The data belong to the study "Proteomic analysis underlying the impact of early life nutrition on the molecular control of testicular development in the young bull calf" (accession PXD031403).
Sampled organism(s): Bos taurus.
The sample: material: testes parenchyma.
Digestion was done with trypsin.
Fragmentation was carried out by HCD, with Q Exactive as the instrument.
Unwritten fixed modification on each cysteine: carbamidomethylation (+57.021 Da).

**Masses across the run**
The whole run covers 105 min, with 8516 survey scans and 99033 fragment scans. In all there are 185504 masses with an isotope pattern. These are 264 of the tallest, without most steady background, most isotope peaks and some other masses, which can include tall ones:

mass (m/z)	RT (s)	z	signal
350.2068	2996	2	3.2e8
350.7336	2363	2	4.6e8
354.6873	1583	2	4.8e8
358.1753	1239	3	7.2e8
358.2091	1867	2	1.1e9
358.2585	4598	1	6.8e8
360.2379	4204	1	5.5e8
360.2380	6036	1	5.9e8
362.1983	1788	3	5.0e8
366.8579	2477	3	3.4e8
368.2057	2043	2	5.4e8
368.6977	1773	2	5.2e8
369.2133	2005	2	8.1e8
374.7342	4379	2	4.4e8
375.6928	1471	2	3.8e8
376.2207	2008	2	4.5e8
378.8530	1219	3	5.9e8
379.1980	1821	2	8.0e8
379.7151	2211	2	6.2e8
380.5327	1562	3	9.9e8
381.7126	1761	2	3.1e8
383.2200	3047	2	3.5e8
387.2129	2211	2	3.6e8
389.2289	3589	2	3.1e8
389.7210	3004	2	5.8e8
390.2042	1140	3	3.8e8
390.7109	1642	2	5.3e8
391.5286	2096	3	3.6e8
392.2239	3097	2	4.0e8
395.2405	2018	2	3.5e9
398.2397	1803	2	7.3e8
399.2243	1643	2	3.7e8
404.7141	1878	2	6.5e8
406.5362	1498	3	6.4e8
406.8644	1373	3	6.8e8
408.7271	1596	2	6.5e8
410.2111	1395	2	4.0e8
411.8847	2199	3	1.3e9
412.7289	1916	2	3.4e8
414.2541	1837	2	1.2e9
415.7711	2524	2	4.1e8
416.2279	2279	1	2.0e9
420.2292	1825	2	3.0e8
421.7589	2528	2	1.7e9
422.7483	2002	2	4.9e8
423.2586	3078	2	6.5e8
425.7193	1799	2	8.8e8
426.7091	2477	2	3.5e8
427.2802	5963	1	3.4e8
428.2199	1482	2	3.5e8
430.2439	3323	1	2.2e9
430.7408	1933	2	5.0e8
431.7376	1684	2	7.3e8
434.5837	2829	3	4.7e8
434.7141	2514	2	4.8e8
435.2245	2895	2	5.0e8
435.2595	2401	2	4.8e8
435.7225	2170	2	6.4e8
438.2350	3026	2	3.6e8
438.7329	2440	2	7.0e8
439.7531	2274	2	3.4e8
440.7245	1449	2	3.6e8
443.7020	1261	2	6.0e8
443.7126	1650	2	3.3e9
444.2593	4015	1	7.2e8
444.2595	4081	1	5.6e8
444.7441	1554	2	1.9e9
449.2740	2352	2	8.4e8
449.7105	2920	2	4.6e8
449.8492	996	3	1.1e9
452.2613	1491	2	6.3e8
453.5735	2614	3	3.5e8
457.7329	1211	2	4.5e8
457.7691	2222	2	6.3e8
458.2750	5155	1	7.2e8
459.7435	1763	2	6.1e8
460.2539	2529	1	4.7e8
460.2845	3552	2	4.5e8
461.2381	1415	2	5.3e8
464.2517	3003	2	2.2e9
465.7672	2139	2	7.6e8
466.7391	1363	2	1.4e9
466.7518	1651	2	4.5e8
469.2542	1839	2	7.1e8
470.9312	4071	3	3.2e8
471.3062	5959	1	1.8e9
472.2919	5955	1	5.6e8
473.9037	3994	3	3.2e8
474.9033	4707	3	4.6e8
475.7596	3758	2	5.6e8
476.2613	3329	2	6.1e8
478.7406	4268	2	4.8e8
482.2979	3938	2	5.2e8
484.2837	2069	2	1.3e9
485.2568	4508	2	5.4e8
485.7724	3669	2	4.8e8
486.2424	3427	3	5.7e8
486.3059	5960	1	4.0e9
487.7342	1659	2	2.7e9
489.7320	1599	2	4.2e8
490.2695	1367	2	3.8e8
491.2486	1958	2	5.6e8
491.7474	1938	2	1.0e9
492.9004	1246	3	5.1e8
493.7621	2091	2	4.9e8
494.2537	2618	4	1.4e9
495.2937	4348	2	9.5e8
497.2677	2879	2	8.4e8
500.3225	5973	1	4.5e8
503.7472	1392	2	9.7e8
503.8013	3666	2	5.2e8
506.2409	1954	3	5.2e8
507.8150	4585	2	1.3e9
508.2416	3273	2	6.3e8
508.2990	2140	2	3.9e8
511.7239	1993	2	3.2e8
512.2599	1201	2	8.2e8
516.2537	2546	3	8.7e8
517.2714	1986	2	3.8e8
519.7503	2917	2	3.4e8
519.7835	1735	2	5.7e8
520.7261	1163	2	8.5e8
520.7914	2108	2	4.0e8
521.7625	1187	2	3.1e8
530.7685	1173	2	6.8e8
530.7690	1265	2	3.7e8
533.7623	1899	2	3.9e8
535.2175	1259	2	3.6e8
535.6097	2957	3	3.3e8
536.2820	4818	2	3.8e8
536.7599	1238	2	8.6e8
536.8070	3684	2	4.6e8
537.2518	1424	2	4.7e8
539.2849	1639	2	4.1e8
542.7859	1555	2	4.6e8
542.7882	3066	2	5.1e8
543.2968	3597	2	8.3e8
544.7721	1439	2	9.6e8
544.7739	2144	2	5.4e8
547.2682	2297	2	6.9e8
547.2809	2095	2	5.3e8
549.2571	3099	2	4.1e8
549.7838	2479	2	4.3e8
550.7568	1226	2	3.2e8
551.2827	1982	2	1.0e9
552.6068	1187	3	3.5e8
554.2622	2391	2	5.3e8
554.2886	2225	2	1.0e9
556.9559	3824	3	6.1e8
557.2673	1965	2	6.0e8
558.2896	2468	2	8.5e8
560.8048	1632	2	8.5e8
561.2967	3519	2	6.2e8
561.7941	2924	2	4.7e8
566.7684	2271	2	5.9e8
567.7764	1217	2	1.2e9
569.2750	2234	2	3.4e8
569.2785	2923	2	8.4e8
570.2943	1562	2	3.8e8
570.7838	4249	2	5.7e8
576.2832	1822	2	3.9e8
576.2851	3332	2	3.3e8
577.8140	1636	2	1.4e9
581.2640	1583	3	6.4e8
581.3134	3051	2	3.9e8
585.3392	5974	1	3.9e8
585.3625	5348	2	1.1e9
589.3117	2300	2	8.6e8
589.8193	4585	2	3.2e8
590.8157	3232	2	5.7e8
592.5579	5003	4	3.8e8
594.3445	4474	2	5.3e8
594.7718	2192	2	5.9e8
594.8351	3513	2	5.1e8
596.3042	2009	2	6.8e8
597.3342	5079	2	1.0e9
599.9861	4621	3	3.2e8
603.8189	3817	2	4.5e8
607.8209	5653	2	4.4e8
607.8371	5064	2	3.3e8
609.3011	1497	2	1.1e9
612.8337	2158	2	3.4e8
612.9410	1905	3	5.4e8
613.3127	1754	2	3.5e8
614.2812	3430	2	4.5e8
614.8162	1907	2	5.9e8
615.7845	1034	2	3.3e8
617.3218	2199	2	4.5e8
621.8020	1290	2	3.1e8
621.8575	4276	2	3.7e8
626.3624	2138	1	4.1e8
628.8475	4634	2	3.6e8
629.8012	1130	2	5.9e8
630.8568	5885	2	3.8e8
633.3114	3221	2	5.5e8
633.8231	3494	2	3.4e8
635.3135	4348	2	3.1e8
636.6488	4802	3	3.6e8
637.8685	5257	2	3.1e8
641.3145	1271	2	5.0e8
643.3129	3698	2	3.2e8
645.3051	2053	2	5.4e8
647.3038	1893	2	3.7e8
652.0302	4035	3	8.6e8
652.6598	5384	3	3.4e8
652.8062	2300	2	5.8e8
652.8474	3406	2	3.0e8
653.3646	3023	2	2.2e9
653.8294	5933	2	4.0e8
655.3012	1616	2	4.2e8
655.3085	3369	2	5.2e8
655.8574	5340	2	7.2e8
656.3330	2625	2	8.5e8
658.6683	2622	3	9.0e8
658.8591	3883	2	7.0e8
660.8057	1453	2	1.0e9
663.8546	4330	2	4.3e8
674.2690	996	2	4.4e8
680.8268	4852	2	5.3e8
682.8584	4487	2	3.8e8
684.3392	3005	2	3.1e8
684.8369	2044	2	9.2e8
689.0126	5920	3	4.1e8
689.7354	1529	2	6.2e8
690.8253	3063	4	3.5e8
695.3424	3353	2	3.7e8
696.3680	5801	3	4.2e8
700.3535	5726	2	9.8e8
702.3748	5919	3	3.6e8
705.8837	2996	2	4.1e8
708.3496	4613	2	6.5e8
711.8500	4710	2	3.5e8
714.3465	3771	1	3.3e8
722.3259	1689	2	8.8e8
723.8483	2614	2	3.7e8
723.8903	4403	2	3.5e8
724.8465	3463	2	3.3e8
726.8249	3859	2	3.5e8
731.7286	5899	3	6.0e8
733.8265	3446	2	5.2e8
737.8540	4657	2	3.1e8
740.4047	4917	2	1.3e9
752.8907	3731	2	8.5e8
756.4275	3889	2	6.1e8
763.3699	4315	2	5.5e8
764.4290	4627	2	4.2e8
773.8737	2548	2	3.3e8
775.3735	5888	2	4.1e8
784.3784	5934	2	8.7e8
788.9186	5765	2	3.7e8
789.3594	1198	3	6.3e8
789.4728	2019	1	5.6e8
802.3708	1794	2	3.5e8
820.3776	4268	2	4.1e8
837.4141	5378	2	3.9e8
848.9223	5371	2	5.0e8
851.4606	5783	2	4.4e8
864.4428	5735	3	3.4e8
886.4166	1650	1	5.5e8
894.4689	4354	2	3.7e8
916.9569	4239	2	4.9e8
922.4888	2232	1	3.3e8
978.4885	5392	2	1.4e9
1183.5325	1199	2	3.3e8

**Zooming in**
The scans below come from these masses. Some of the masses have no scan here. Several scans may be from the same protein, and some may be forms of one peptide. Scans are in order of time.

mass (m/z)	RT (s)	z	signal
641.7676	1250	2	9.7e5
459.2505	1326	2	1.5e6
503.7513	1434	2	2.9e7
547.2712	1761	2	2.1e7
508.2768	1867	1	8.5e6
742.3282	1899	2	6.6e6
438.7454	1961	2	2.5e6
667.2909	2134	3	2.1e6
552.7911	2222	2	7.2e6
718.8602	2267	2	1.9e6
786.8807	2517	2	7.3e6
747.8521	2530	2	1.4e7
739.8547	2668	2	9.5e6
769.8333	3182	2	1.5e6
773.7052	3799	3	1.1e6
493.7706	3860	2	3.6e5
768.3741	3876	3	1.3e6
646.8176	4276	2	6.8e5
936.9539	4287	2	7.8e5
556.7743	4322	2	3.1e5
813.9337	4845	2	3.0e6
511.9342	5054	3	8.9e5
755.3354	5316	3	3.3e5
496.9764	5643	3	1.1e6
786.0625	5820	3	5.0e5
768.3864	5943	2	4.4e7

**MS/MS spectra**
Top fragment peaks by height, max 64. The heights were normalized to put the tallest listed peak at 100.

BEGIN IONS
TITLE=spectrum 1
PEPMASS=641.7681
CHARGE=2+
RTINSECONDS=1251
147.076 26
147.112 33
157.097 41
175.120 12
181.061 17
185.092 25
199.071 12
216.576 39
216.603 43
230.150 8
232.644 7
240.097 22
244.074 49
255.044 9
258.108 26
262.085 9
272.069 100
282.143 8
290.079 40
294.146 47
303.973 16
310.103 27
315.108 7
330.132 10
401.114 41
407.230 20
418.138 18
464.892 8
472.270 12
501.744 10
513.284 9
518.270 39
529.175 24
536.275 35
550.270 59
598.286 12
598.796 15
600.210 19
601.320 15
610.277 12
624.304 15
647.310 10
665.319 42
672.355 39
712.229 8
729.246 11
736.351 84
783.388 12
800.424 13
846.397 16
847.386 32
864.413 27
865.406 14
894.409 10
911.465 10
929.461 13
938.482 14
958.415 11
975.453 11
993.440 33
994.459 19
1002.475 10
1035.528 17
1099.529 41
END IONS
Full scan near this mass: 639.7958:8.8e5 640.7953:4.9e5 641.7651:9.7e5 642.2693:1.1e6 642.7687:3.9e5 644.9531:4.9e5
Ion assignments:
147.112  y1 +K
294.146  y2 +M[+15.9949]
407.230  y3 +I
536.275  y4 +E
665.319  y5 +E
736.351  y6 +A
864.413  y7 +Q
993.440  y8 +E
290.079  b2 +EC
230.150  y2-64
518.270  y4-18
601.320  y5-64
647.310  y5-18
672.355  y6-64
846.397  y7-18
847.386  y7-17
975.453  y8-18
272.069  b2-18
401.114  b3-18
529.175  b4-18
600.210  b5-18
729.246  b6-18
262.085  a2
240.097  internal-EQ-18
258.108  internal-EQ
418.138  internal-CEQ
Proposed sequence: ECEQAEEIM[+15.9949]K
Chance of being right: 99%
From: N-myc-interactor (NMI, Q3ZCL3)

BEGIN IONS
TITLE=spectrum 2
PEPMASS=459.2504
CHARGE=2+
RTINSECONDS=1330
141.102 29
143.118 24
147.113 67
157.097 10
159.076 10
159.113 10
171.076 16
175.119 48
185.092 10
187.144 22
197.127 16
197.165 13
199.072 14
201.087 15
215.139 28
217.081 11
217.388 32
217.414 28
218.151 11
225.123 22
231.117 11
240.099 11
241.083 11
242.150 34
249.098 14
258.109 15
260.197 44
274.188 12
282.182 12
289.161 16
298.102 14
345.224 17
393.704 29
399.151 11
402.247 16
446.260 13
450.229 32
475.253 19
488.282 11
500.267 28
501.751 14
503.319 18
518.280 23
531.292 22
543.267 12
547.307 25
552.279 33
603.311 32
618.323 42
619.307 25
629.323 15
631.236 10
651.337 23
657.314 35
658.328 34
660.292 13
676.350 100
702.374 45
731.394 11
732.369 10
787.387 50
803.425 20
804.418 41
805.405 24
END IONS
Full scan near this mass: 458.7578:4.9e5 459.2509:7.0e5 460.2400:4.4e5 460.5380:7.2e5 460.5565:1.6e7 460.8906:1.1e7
Ion assignments:
147.113  y1 +K
260.197  y2 +I
446.260  y4 +GE
547.307  y5 +T
676.350  y6 +E
242.150  b2 +IQ
787.387  y7-17
393.704  y7-18^2
225.123  b2-17
Proposed sequence: IQETGEIK
Chance of being right: 99%
From: Vacuolar protein sorting 13 homolog C (VPS13C, E1BPX1)
Likely interfering peptide: LTVQEGAAK (2+, m/z 458.76): b2 215.139, y2 218.151, y5 475.253, y6 603.311, y7 702.374, y8 803.425

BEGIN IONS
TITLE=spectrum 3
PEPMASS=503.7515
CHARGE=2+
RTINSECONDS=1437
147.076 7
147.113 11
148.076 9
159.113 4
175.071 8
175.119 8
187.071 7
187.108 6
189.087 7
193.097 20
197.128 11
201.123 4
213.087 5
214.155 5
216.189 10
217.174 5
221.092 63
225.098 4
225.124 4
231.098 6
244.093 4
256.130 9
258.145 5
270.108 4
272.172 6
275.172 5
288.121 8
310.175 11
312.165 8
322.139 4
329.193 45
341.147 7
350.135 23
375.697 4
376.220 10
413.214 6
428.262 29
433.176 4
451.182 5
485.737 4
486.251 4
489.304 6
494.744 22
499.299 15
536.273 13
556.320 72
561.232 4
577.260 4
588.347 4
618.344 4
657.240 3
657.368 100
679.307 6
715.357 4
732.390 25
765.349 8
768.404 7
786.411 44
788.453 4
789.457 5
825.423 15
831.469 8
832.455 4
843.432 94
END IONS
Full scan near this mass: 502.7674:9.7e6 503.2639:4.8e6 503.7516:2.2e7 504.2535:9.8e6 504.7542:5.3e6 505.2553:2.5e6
Ion assignments:
175.119  y1 +R
272.172  y2 +P
329.193  y3 +G
428.262  y4 +V
499.299  y5 +A
556.320  y6 +G
657.368  y7 +T
786.411  y8 +E
843.432  y9 +G
221.092  b2 +YG
350.135  b3 +E
451.182  b4 +T
312.165  y3-17
768.404  y8-18
825.423  y9-18
413.214  y9-18^2
433.176  b4-18
561.232  b6-18
193.097  a2
322.139  a3
494.744  precursor-18^2
187.071  internal-GE
213.087  internal-ET-18
231.098  internal-ET
270.108  internal-GET-18
288.121  internal-GET
Proposed sequence: YGETGAVGPR
Chance of being right: 99%
From: Collagen type IV alpha 4 chain (COL4A4, A0AAA9SRR2)

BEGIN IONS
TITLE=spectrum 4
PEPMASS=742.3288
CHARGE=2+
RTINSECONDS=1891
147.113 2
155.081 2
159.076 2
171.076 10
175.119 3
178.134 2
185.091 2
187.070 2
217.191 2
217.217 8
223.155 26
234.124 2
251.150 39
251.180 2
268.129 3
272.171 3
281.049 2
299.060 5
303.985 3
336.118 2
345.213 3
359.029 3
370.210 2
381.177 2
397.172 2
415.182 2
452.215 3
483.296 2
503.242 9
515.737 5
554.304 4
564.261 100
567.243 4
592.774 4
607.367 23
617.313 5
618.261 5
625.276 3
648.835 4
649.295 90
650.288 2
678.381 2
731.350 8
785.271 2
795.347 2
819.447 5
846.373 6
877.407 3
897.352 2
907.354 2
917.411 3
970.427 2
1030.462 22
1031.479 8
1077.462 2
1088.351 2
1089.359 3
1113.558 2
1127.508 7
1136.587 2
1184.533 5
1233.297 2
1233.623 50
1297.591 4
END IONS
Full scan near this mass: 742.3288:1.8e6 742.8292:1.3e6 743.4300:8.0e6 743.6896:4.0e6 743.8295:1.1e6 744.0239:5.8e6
Ion assignments:
175.119  y1 +R
272.171  y2 +P
503.242  y4 +AC
618.261  y5 +D
731.350  y6 +L
846.373  y7 +D
917.411  y8 +A
1030.462  y9 +P[+15.9949]
515.737  y9^2
1127.508  y10 +P
564.261  y10^2
1184.533  y11 +G
592.774  y11^2
1297.591  y12 +P[+15.9949]
649.295  y12^2
187.070  b2 +GE
567.243  b6
415.182  y3-17
159.076  a2
155.081  internal-GP
171.076  internal-P[+15.9949]G
185.091  internal-P[+15.9949]A
268.129  internal-P[+15.9949]GP
381.177  internal-P[+15.9949]GPP[+15.9949]
397.172  internal-EP[+15.9949]GP
452.215  internal-P[+15.9949]GPP[+15.9949]A
Proposed sequence: GEP[+15.9949]GPP[+15.9949]ADLDACPR
Chance of being right: 90%
From: Collagen type IV alpha 4 chain (COL4A4, A0AAA9SRR2)

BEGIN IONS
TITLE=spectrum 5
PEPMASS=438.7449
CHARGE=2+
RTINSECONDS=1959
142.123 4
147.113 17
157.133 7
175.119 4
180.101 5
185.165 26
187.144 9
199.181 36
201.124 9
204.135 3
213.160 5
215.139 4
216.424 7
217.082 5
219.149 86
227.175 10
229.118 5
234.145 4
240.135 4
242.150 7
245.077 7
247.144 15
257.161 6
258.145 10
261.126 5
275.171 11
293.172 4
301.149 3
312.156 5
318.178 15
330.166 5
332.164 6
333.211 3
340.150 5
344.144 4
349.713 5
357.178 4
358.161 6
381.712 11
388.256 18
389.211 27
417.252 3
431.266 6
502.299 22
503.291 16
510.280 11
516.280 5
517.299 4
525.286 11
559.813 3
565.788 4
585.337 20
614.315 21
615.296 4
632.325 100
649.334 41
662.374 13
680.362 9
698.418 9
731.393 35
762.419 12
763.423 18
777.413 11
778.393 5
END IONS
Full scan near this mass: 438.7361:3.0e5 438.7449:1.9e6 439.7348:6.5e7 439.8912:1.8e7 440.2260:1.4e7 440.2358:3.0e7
Ion assignments:
147.113  y1 +K
275.171  y2 +Q
388.256  y3 +L
517.299  y4 +E
680.362  y5 +Y
777.413  y6 +P
389.211  y6^2
257.161  y2-18
258.145  y2-17
Proposed sequence: VPYELQK
Chance of being right: 90%
From: N-myc-interactor (NMI, Q3ZCL3)

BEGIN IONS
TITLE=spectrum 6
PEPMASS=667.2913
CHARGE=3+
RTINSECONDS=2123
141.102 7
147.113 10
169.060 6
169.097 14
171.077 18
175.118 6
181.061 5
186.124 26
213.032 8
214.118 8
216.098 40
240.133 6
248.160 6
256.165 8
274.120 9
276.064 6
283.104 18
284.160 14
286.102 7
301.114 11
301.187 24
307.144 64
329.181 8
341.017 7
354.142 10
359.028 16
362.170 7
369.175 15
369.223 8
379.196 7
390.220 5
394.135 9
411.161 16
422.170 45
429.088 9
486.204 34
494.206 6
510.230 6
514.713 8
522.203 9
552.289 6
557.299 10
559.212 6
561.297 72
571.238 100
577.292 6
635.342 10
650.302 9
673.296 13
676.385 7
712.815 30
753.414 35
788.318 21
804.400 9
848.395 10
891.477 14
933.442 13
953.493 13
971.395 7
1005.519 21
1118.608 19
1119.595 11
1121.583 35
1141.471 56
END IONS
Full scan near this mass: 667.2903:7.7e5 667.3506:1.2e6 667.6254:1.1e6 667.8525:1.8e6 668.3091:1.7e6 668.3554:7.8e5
Ion assignments:
175.118  y1 +R
971.395  y8
486.204  y8^2
514.713  y9^2 +G
1141.471  y10 +P[+15.9949]
571.238  y10^2
712.815  y13^2 +P[+15.9949]GI
301.114  b3 +EGN
169.060  b2-18
283.104  b3-18
354.142  b4-18
411.161  b5-18
559.212  b6-17
284.160  internal-P[+15.9949]GI
Proposed sequence: EGNAGFP[+15.9949]GIP[+15.9949]GP[+15.9949]P[+15.9949]GHSCER
Chance of being right: 35%
From: Collagen type IV alpha 4 chain (COL4A4, A0AAA9SRR2), if the peptide is right

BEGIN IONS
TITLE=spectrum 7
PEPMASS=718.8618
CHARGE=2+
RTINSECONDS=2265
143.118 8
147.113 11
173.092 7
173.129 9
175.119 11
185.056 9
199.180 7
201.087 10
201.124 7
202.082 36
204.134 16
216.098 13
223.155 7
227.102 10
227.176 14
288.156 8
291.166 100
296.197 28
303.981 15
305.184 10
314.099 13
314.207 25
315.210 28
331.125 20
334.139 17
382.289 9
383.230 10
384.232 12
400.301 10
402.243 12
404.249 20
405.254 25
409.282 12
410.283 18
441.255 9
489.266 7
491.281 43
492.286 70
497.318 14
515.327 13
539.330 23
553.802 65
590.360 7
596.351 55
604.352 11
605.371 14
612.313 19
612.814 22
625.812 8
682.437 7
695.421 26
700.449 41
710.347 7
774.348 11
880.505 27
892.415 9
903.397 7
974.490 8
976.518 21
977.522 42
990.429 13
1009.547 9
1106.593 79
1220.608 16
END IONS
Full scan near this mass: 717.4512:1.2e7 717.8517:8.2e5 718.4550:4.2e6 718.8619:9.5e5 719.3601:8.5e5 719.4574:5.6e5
Ion assignments:
175.119  y1 +R
539.330  y5
596.351  y6 +G
695.421  y7 +V
880.505  y9 +GQ
1009.547  y10 +E
1106.593  y11 +P
553.802  y11^2
202.082  b2 +SN
331.125  b3 +E
185.056  b2-17
314.099  b3-17
710.347  precursor-17^2
Proposed sequence: SNEPEGQVGPGPLR
Chance of being right: 99%
From: Obscurin-like protein 1 (OBSL1, E1BNH9)

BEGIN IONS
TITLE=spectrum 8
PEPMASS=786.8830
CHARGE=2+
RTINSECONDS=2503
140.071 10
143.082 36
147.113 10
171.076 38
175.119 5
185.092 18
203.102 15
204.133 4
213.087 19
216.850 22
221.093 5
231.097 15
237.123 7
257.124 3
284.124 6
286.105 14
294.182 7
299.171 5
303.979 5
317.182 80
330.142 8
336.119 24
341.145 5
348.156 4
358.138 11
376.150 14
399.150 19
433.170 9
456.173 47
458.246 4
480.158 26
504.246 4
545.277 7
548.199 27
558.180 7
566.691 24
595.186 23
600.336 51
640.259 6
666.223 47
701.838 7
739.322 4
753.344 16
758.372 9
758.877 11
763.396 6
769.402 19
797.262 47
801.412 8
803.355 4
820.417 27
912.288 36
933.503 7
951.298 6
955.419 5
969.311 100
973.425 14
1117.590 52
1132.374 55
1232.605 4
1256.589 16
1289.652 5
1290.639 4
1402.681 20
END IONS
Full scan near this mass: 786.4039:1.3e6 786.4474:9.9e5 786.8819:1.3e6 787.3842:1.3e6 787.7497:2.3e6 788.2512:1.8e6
Ion assignments:
147.113  y1 +K
204.133  y2 +G
317.182  y3 +P[+15.9949]
600.336  y6 +P[+15.9949]GL
763.396  y7 +Y
820.417  y8 +G
933.503  y9 +I
1117.590  y11 +P[+15.9949]A
1232.605  y12 +D
1289.652  y13 +G
1402.681  y14 +P[+15.9949]
701.838  y14^2
758.372  y15^2 +P[+15.9949]
171.076  b2 +GP[+15.9949]
284.124  b3 +P[+15.9949]
341.145  b4 +G
456.173  b5 +D
640.259  b7 +P[+15.9949]A
753.344  b8 +I
973.425  b10 +GY
1256.589  b13 +P[+15.9949]GL
299.171  y3-18
955.419  b10-18
143.082  a2
185.092  internal-P[+15.9949]A
221.093  internal-GY
286.105  internal-P[+15.9949]GD
399.150  internal-P[+15.9949]P[+15.9949]GD
758.877  y15^2 isotope
Proposed sequence: GP[+15.9949]P[+15.9949]GDP[+15.9949]AIGYP[+15.9949]GLP[+15.9949]GK
Chance of being right: 75%
From: Collagen type IV alpha 4 chain (COL4A4, A0AAA9SRR2), if the peptide is right

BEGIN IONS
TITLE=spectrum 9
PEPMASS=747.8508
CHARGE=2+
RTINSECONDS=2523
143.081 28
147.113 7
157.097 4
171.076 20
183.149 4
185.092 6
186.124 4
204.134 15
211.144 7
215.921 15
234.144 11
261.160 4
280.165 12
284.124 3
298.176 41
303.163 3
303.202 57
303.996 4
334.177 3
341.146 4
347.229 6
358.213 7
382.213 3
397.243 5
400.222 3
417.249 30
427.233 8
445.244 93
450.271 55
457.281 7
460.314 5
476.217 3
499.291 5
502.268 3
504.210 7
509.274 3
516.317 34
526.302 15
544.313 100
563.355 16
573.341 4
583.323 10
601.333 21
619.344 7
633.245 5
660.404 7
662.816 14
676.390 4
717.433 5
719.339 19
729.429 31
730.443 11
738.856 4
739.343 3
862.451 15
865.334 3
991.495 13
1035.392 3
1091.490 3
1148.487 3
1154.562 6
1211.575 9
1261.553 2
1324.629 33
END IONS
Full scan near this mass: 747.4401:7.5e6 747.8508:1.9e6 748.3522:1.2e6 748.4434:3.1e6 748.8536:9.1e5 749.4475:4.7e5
Ion assignments:
147.113  y1 +K
234.144  y2 +S
347.229  y3 +I
460.314  y4 +I
676.390  y6 +TD
862.451  y8 +GE
991.495  y9 +E
1154.562  y10 +Y
1211.575  y11 +G
1324.629  y12 +P[+15.9949]
662.816  y12^2
719.339  y13^2 +P[+15.9949]
171.076  b2 +GP[+15.9949]
284.124  b3 +P[+15.9949]
341.146  b4 +G
504.210  b5 +Y
633.245  b6 +E
1035.392  b10
1148.487  b11 +I
1261.553  b12 +I
143.081  a2
476.217  a5
738.856  precursor-18^2
739.343  precursor-17^2
Proposed sequence: GP[+15.9949]P[+15.9949]GYEGETDIISK
Chance of being right: 90%
From: Collagen type IV alpha 4 chain (COL4A4, A0AAA9SRR2)

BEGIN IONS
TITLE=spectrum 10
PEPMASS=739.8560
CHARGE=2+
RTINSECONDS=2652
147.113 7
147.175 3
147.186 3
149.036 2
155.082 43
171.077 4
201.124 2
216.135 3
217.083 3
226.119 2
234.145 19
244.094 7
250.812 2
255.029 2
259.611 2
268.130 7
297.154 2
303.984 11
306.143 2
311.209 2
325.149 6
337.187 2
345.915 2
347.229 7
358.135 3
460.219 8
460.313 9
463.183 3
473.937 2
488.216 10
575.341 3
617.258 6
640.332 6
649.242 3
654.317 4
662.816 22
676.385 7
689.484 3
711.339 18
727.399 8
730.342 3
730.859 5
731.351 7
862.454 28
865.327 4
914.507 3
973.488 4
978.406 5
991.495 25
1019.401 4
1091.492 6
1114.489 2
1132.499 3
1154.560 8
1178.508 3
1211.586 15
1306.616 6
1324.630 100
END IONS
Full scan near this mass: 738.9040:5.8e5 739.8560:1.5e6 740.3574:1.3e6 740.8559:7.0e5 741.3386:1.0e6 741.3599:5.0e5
Relative to scan 9, this peptide measures about 15.99 Da lighter. Recurring here: scan 9's y4, y6, y8, y9, y10, y11, y12 and y12^2. Shifted by that mass: scan 9's b2 to 155.082, b3 to 268.130, b4 to 325.149, b5 to 488.216, b6 to 617.258.
Ion assignments:
147.113  y1 +K
234.145  y2 +S
347.229  y3 +I
460.313  y4 +I
575.341  y5 +D
676.385  y6 +T
862.454  y8 +GE
991.495  y9 +E
1154.560  y10 +Y
1211.586  y11 +G
1324.630  y12 +P[+15.9949]
662.816  y12^2
711.339  y13^2 +P
155.082  b2 +GP
268.130  b3 +P[+15.9949]
325.149  b4 +G
488.216  b5 +Y
617.258  b6 +E
1019.401  b10
216.135  y2-18
973.488  y9-18
1306.616  y12-18
297.154  a4
460.219  a5
730.859  precursor-18^2
731.351  precursor-17^2
171.077  internal-P[+15.9949]G
201.124  internal-IS
217.083  internal-TD
463.183  internal-P[+15.9949]GYE
649.242  internal-P[+15.9949]GYEGE
Proposed sequence: GPP[+15.9949]GYEGETDIISK
Chance of being right: 90%
From: Collagen type IV alpha 4 chain (COL4A4, A0AAA9SRR2)

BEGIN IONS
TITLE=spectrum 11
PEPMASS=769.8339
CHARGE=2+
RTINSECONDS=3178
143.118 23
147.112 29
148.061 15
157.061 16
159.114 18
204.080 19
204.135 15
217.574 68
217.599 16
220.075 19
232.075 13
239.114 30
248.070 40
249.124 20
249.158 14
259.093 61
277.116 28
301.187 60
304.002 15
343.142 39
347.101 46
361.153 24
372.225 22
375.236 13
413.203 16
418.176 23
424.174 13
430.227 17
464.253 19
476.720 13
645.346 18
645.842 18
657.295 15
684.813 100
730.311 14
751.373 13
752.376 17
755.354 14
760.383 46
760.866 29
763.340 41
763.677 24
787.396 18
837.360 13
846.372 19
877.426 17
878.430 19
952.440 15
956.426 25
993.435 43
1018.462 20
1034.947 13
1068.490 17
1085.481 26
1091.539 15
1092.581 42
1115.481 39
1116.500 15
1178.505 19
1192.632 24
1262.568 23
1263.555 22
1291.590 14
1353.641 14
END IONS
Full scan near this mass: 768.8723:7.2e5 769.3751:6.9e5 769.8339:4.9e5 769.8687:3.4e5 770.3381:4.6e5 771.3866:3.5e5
Ion assignments:
148.061  y1 +E
424.174  y3 +FE
993.435  y8
1178.505  y10 +GQ
1291.590  y11 +L
248.070  b2 +CS
361.153  b3 +L
418.176  b4 +G
952.440  b9
476.720  b9^2
1115.481  b10 +Y
1262.568  b11 +F
259.093  y2-18
343.142  b3-18
220.075  a2
Proposed sequence: CSLGQPHTAYFEE
Chance of being right: 99%
From: N-myc-interactor (NMI, Q3ZCL3)
Likely interfering peptide: CADVTLEGQVYPGK (2+, m/z 768.87): y1 147.112, y2 204.135, b2 232.075, y3 301.187, b3 347.101, y4 464.253, b8 846.372

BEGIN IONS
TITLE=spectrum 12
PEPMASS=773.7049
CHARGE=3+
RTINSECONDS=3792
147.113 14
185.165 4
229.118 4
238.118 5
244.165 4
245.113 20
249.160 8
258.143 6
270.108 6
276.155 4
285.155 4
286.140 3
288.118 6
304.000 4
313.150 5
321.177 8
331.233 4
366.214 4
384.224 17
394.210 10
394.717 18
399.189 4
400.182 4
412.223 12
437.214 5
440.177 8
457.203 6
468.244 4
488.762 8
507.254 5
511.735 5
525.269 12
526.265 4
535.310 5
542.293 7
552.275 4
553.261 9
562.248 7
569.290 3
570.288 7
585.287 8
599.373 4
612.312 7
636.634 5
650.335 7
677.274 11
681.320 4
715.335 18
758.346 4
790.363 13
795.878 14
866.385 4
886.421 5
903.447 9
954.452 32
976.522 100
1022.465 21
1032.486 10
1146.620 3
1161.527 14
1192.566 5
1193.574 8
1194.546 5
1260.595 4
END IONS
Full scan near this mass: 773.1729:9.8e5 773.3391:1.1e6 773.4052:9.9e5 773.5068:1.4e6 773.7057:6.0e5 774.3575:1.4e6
Ion assignments:
715.335  y7
1022.465  y10 +P[+15.9949]GH
511.735  y10^2
1192.566  y12 +GI
795.878  y16^2
954.452  y19^2 +P[+15.9949]GF
1032.486  y21^2 +GV
313.150  b4
412.223  b5 +V
525.269  b6 +P[+15.9949]
238.118  b3-18
394.210  b5-18
507.254  b6-18
285.155  a4
384.224  a5
258.143  internal-TGV
286.140  internal-GLD
399.189  internal-P[+15.9949]GLD
468.244  internal-PTGVP[+15.9949]
569.290  internal-P[+15.9949]GLDGI
Proposed sequence: GPTGVP[+15.9949]GFP[+15.9949]GLDGIP[+15.9949]GHP[+15.9949]GP[+15.9949]P[+15.9949]GSR
Chance of being right: 40%
From: Collagen type IV alpha 4 chain (COL4A4, A0AAA9SRR2), if the peptide is right

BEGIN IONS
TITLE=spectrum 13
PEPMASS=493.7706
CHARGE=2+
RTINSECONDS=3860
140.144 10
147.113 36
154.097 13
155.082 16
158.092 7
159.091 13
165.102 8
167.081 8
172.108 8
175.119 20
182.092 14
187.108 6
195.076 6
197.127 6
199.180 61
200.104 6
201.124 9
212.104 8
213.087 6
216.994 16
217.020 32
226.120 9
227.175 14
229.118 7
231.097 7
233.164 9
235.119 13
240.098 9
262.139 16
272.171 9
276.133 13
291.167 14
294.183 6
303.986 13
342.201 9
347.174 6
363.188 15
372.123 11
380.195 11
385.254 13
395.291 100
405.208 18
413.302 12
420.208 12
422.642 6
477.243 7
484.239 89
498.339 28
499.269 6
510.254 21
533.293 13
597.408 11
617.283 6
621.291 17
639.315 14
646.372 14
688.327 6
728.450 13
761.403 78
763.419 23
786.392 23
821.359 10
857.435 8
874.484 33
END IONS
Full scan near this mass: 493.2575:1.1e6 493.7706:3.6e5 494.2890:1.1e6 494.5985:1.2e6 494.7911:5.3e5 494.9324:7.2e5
Ion assignments:
175.119  y1 +R
272.171  y2 +P
385.254  y3 +L
498.339  y4 +L
597.408  y5 +V
728.450  y6 +M
158.092  y1-17
372.123  b3-18
231.097  a2
Proposed sequence: EEMVLLPR
Chance of being right: 90%
From: Vacuolar protein sorting 13 homolog C (VPS13C, E1BPX1)

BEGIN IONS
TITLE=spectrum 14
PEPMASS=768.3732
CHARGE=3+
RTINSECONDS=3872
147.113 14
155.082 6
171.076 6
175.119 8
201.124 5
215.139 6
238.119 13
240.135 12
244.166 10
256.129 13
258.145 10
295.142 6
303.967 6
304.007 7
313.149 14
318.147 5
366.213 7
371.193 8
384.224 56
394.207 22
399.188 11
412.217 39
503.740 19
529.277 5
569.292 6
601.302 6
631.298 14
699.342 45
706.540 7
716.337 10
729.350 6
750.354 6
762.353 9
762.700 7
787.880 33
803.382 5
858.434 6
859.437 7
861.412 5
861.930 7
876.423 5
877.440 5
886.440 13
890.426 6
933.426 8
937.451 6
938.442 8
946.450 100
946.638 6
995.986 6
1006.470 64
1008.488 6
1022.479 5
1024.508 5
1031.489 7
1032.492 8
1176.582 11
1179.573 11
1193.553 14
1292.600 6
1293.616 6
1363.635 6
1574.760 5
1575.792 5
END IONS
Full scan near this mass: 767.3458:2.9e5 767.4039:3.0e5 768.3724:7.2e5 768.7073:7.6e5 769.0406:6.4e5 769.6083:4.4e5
Ion assignments:
175.119  y1 +R
529.277  y5
699.342  y7 +P[+15.9949]G
1006.470  y10 +P[+15.9949]GH
503.740  y10^2
1176.582  y12 +GI
1574.760  y16
787.880  y16^2
861.412  y17^2 +F
946.450  y19^2 +P[+15.9949]G
995.986  y20^2 +V
1024.508  y21^2 +G
155.082  b2 +GP
256.129  b3 +T
313.149  b4 +G
412.217  b5 +V
729.350  b8 +P[+15.9949]GF
937.451  y19-18^2
238.119  b3-18
295.142  b4-18
394.207  b5-18
384.224  a5
762.700  precursor-17^3
171.076  internal-P[+15.9949]G
240.135  internal-TGV-18
258.145  internal-TGV
318.147  internal-P[+15.9949]GF
371.193  internal-TGVP[+15.9949]
399.188  internal-P[+15.9949]GLD
569.292  internal-P[+15.9949]GLDGI
601.302  internal-P[+15.9949]GFP[+15.9949]GL
Proposed sequence: GPTGVP[+15.9949]GFP[+15.9949]GLDGIP[+15.9949]GHP[+15.9949]GPP[+15.9949]GSR
Chance of being right: 35%
From: Collagen type IV alpha 4 chain (COL4A4, A0AAA9SRR2), if the peptide is right

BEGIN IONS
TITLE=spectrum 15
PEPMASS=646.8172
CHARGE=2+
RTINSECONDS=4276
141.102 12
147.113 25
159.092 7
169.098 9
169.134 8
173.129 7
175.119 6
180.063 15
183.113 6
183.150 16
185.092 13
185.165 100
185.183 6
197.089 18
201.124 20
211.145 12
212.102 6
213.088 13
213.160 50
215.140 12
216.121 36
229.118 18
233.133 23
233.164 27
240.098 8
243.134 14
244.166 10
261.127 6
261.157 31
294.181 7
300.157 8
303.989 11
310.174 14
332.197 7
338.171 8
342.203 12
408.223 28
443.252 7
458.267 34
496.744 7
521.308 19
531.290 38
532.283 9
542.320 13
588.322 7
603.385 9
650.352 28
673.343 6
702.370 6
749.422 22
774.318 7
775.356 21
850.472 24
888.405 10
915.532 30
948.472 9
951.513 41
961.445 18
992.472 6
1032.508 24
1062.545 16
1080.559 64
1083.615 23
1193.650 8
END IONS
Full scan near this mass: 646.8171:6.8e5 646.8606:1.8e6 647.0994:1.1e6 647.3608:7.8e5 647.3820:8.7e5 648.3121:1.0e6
Ion assignments:
175.119  y1 +R
531.290  y5
775.356  y7 +ED
961.445  y8 +W
261.157  b2 +LF
332.197  b3 +A
233.164  a2
159.092  immonium W
Proposed sequence: LFAWEDPTGTR
Chance of being right: 90%
From: Vacuolar protein sorting 13 homolog C (VPS13C, E1BPX1)
Likely interfering peptide: VLETTVEIFNK (2+, m/z 646.86): y1 147.113, b2 213.160, b3 342.203, y3 408.223, b4 443.252, y4 521.308, y5 650.352, y6 749.422, y7 850.472, y8 951.513, y9 1080.559, y10 1193.650

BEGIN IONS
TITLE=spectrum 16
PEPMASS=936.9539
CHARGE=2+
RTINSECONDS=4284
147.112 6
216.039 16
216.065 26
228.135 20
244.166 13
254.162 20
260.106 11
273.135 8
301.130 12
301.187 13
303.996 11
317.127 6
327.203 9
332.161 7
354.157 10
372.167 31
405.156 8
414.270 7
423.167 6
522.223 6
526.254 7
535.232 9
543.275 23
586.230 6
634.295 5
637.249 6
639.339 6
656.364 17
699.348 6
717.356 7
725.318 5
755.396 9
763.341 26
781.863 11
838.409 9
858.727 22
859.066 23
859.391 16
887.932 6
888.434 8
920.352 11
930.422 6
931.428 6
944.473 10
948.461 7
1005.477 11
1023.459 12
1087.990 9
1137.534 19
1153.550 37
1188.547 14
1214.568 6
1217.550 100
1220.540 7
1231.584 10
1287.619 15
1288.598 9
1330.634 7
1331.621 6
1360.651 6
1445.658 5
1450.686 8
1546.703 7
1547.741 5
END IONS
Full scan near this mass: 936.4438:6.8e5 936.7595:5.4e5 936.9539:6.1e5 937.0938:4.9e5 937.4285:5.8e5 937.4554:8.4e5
Ion assignments:
763.341  y6
1005.477  y8 +EL
1217.550  y10 +PD
1330.634  y11 +I
1445.658  y12 +D
1546.703  y13 +T
228.135  b2 +IN
327.203  b3 +V
543.275  b5 +TD
656.364  b6 +I
699.348  y6-64
859.391  y7-17
1153.550  y10-64
526.254  b5-17
639.339  b6-17
Proposed sequence: INVTDIPDELPESQM[+15.9949]R
Chance of being right: 90%
From: N-myc-interactor (NMI, Q3ZCL3)

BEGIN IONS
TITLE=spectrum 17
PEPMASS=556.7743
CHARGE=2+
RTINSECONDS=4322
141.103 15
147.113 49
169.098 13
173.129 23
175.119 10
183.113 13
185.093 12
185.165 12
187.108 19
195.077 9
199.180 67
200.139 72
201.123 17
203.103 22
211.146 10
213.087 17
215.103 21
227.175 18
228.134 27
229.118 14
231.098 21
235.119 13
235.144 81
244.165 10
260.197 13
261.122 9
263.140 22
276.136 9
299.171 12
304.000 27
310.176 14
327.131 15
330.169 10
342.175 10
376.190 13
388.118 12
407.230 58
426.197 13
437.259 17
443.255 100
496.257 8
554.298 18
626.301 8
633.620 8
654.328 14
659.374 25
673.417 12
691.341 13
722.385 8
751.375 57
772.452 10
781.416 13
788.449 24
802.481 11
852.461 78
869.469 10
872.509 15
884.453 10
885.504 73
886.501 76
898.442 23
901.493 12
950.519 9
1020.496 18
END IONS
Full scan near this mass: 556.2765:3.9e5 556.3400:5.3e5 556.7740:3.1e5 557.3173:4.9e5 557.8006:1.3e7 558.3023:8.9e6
Ion assignments:
147.113  y1 +K
310.176  y2 +Y
496.257  y3 +W
654.328  y5 +AS
751.375  y6 +P
376.190  y6^2
898.442  y7 +F
215.103  b2 +VD
187.108  a2
Proposed sequence: VDFPASWYK
Chance of being right: 90%
From: Obscurin-like protein 1 (OBSL1, E1BNH9)
Likely interfering peptide: NINIGDLNIK (2+, m/z 557.32): b2 228.134, y2 260.197, b3 342.175, y6 659.374, y7 772.452, y8 886.501

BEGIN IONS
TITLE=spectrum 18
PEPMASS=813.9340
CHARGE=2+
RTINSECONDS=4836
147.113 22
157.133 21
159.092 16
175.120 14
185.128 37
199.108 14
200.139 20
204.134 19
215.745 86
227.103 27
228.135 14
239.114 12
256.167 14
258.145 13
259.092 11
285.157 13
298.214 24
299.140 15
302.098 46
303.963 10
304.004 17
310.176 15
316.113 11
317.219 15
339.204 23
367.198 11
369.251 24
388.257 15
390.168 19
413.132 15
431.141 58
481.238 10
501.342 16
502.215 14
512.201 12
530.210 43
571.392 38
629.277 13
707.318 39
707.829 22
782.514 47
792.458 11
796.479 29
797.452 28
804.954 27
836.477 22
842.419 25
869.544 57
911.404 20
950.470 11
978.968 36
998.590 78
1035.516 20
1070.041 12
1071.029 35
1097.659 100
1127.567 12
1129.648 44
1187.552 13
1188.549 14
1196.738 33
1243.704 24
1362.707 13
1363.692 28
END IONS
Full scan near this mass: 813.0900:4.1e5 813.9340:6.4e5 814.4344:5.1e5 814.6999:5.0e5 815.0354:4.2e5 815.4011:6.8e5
Ion assignments:
147.113  y1 +K
388.257  y3 +LQ
501.342  y4 +L
782.514  y7 +PAL
869.544  y8 +S
998.590  y9 +E
1097.659  y10 +V
1196.738  y11 +V
302.098  b3 +DGE
431.141  b4 +E
530.210  b5 +V
629.277  b6 +V
258.145  y2-17
413.132  b4-18
512.201  b5-18
502.215  a5
298.214  internal-ALL
316.113  internal-GEE
Proposed sequence: DGEEVVESPALLLQK
Chance of being right: 99%
From: Obscurin-like protein 1 (OBSL1, E1BNH9)

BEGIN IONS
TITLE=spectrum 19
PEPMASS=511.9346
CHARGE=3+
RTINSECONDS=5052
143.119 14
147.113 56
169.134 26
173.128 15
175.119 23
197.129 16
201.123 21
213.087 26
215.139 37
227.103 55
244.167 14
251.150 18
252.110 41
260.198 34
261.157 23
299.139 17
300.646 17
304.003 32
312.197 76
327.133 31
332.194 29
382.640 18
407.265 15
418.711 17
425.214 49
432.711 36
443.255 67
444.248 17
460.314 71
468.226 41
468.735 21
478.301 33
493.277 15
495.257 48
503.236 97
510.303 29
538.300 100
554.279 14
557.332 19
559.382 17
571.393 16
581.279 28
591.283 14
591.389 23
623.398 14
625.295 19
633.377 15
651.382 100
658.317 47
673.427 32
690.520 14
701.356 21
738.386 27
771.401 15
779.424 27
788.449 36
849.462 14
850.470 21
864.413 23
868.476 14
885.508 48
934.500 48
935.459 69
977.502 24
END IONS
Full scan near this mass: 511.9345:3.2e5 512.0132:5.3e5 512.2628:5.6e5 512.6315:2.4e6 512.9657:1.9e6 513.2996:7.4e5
Ion assignments:
147.113  y1 +K
425.214  y3 +MF
625.295  y5 +AE
738.386  y6 +L
934.500  y8 +PV
252.110  b2 +HN
503.236  b5 +PPG
300.646  b6^2 +P
Proposed sequence: HNPPGPPVLAEMFK
Chance of being right: 99%
From: Obscurin-like protein 1 (OBSL1, E1BNH9)

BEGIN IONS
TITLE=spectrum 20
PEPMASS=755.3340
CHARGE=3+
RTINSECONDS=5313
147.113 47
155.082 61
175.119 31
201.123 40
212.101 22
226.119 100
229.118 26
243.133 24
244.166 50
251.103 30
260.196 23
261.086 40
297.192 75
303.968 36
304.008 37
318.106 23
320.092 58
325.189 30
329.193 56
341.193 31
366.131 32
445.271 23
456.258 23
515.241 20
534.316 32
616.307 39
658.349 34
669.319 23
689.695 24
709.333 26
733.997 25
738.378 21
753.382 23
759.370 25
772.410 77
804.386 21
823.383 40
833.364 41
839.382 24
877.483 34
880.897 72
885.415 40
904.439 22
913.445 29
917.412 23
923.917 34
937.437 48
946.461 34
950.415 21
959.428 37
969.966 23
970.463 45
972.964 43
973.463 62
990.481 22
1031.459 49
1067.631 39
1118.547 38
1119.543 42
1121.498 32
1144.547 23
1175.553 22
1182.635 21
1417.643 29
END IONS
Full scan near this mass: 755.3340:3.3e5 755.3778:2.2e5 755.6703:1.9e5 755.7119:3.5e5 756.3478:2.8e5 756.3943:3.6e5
Ion assignments:
175.119  y1 +R
329.193  y3 +PG
658.349  y6 +SLE
1417.643  y12
709.333  y12^2
823.383  y14^2 +EV
880.897  y15^2 +D
937.437  y16^2 +L
972.964  y17^2 +A
320.092  b3 +DGM[+15.9949]
973.463  y17^2 isotope
Proposed sequence: DGM[+15.9949]ALDEVWDSSHFSLEPGR
Chance of being right: 90%
From: Obscurin-like protein 1 (OBSL1, E1BNH9)

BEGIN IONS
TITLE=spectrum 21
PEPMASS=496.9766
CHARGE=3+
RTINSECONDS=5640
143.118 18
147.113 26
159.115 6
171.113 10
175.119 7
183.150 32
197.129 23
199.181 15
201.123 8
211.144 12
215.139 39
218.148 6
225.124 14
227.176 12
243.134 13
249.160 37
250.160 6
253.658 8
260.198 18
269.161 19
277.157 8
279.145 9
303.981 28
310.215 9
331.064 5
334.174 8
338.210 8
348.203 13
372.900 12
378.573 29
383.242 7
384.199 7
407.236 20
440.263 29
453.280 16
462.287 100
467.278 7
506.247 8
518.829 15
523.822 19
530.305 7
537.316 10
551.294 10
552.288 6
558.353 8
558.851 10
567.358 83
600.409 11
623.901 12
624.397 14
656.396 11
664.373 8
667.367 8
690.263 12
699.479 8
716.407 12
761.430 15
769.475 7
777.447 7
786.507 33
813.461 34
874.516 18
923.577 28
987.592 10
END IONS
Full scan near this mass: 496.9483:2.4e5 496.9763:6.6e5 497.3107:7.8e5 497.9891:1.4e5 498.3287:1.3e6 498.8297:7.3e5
Ion assignments:
147.113  y1 +K
260.198  y2 +L
600.409  y5 +NLL
699.479  y6 +V
786.507  y7 +S
923.577  y8 +H
462.287  y8^2
518.829  y9^2 +I
567.358  y10^2 +P
378.573  y10^3
623.901  y11^2 +I
243.134  b2 +EL
453.280  y8-18^2
558.353  y10-18^2
225.124  b2-18
338.210  b3-18
215.139  a2
183.150  internal-IP-28
199.181  internal-LI-28
211.144  internal-IP
227.176  internal-LI
348.203  internal-PIH
558.851  y10-18^2 isotope
624.397  y11^2 isotope
Proposed sequence: ELIPIHSVNLLLK
Chance of being right: 99%
From: Vacuolar protein sorting 13 homolog C (VPS13C, E1BPX1)

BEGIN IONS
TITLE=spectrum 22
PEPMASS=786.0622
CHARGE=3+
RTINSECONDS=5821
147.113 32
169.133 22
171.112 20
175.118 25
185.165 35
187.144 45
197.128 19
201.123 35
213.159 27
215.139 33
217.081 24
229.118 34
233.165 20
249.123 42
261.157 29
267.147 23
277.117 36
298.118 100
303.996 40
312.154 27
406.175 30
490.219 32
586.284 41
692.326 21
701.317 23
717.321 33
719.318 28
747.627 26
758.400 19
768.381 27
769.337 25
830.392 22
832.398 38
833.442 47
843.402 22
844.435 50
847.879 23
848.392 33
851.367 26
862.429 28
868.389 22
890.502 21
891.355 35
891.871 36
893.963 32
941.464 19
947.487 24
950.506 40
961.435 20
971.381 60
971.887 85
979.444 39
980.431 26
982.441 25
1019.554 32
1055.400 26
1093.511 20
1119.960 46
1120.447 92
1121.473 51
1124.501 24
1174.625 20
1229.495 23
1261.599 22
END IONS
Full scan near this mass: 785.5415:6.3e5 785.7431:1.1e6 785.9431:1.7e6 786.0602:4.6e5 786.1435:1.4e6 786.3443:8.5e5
Ion assignments:
175.118  y1 +R
890.502  y7
1019.554  y8 +E
769.337  b7
868.389  b8 +V
982.441  b9 +N
847.879  b15^2
851.367  b8-17
Proposed sequence: GHLESMNVNLNQEDLNLLFR
Chance of being right: 90%
From: Vacuolar protein sorting 13 homolog C (VPS13C, E1BPX1)

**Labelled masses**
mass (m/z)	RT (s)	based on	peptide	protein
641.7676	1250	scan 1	ECEQAEEIM[+15.9949]K	NMI
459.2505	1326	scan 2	IQETGEIK	VPS13C
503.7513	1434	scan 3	YGETGAVGPR	COL4A4
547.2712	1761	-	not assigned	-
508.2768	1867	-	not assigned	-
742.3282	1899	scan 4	GEP[+15.9949]GPP[+15.9949]ADLDACPR	COL4A4
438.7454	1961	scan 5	VPYELQK	NMI
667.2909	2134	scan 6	EGNAGFP[+15.9949]GIP[+15.9949]GP[+15.9949]P[+15.9949]GHSCER (only a guess)	COL4A4, if the peptide is right
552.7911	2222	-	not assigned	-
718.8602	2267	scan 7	SNEPEGQVGPGPLR	OBSL1
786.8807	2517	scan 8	GP[+15.9949]P[+15.9949]GDP[+15.9949]AIGYP[+15.9949]GLP[+15.9949]GK (uncertain)	COL4A4, if the peptide is right
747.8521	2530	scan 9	GP[+15.9949]P[+15.9949]GYEGETDIISK	COL4A4
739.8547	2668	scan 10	GPP[+15.9949]GYEGETDIISK	COL4A4
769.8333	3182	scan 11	CSLGQPHTAYFEE	NMI
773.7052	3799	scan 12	GPTGVP[+15.9949]GFP[+15.9949]GLDGIP[+15.9949]GHP[+15.9949]GP[+15.9949]P[+15.9949]GSR (only a guess)	COL4A4, if the peptide is right
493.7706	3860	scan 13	EEMVLLPR	VPS13C
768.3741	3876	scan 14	GPTGVP[+15.9949]GFP[+15.9949]GLDGIP[+15.9949]GHP[+15.9949]GPP[+15.9949]GSR (only a guess)	COL4A4, if the peptide is right
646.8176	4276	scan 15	LFAWEDPTGTR	VPS13C
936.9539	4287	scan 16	INVTDIPDELPESQM[+15.9949]R	NMI
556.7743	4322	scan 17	VDFPASWYK	OBSL1
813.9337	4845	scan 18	DGEEVVESPALLLQK	OBSL1
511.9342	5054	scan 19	HNPPGPPVLAEMFK	OBSL1
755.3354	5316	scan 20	DGM[+15.9949]ALDEVWDSSHFSLEPGR	OBSL1
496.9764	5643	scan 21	ELIPIHSVNLLLK	VPS13C
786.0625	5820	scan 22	GHLESMNVNLNQEDLNLLFR	VPS13C
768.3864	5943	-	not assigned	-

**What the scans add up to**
- Scans 1, 5, 11 and 16: 4 peptides of N-myc-interactor (NMI, Q3ZCL3). These scans cover residues 14-23, 97-103, 160-175 and 297-309 of its 309 residues.
- Scans 2, 13, 15, 21 and 22: 5 peptides of Vacuolar protein sorting 13 homolog C (VPS13C, E1BPX1). These scans cover residues 1346-1365, 1385-1392, 2997-3004, 3008-3018 and 3354-3366 of its 3753 residues.
- Scans 3, 4, 9 and 10: 3 peptides of Collagen type IV alpha 4 chain (COL4A4, A0AAA9SRR2). These scans cover residues 373-382, 952-965 and 1363-1376 of its 1689 residues. Scans 6, 8, 12 and 14 may belong here too.
- Scans 7, 17, 18, 19 and 20: 5 peptides of Obscurin-like protein 1 (OBSL1, E1BNH9). These scans cover residues 164-183, 515-528, 656-669, 743-751 and 934-948 of its 1901 residues.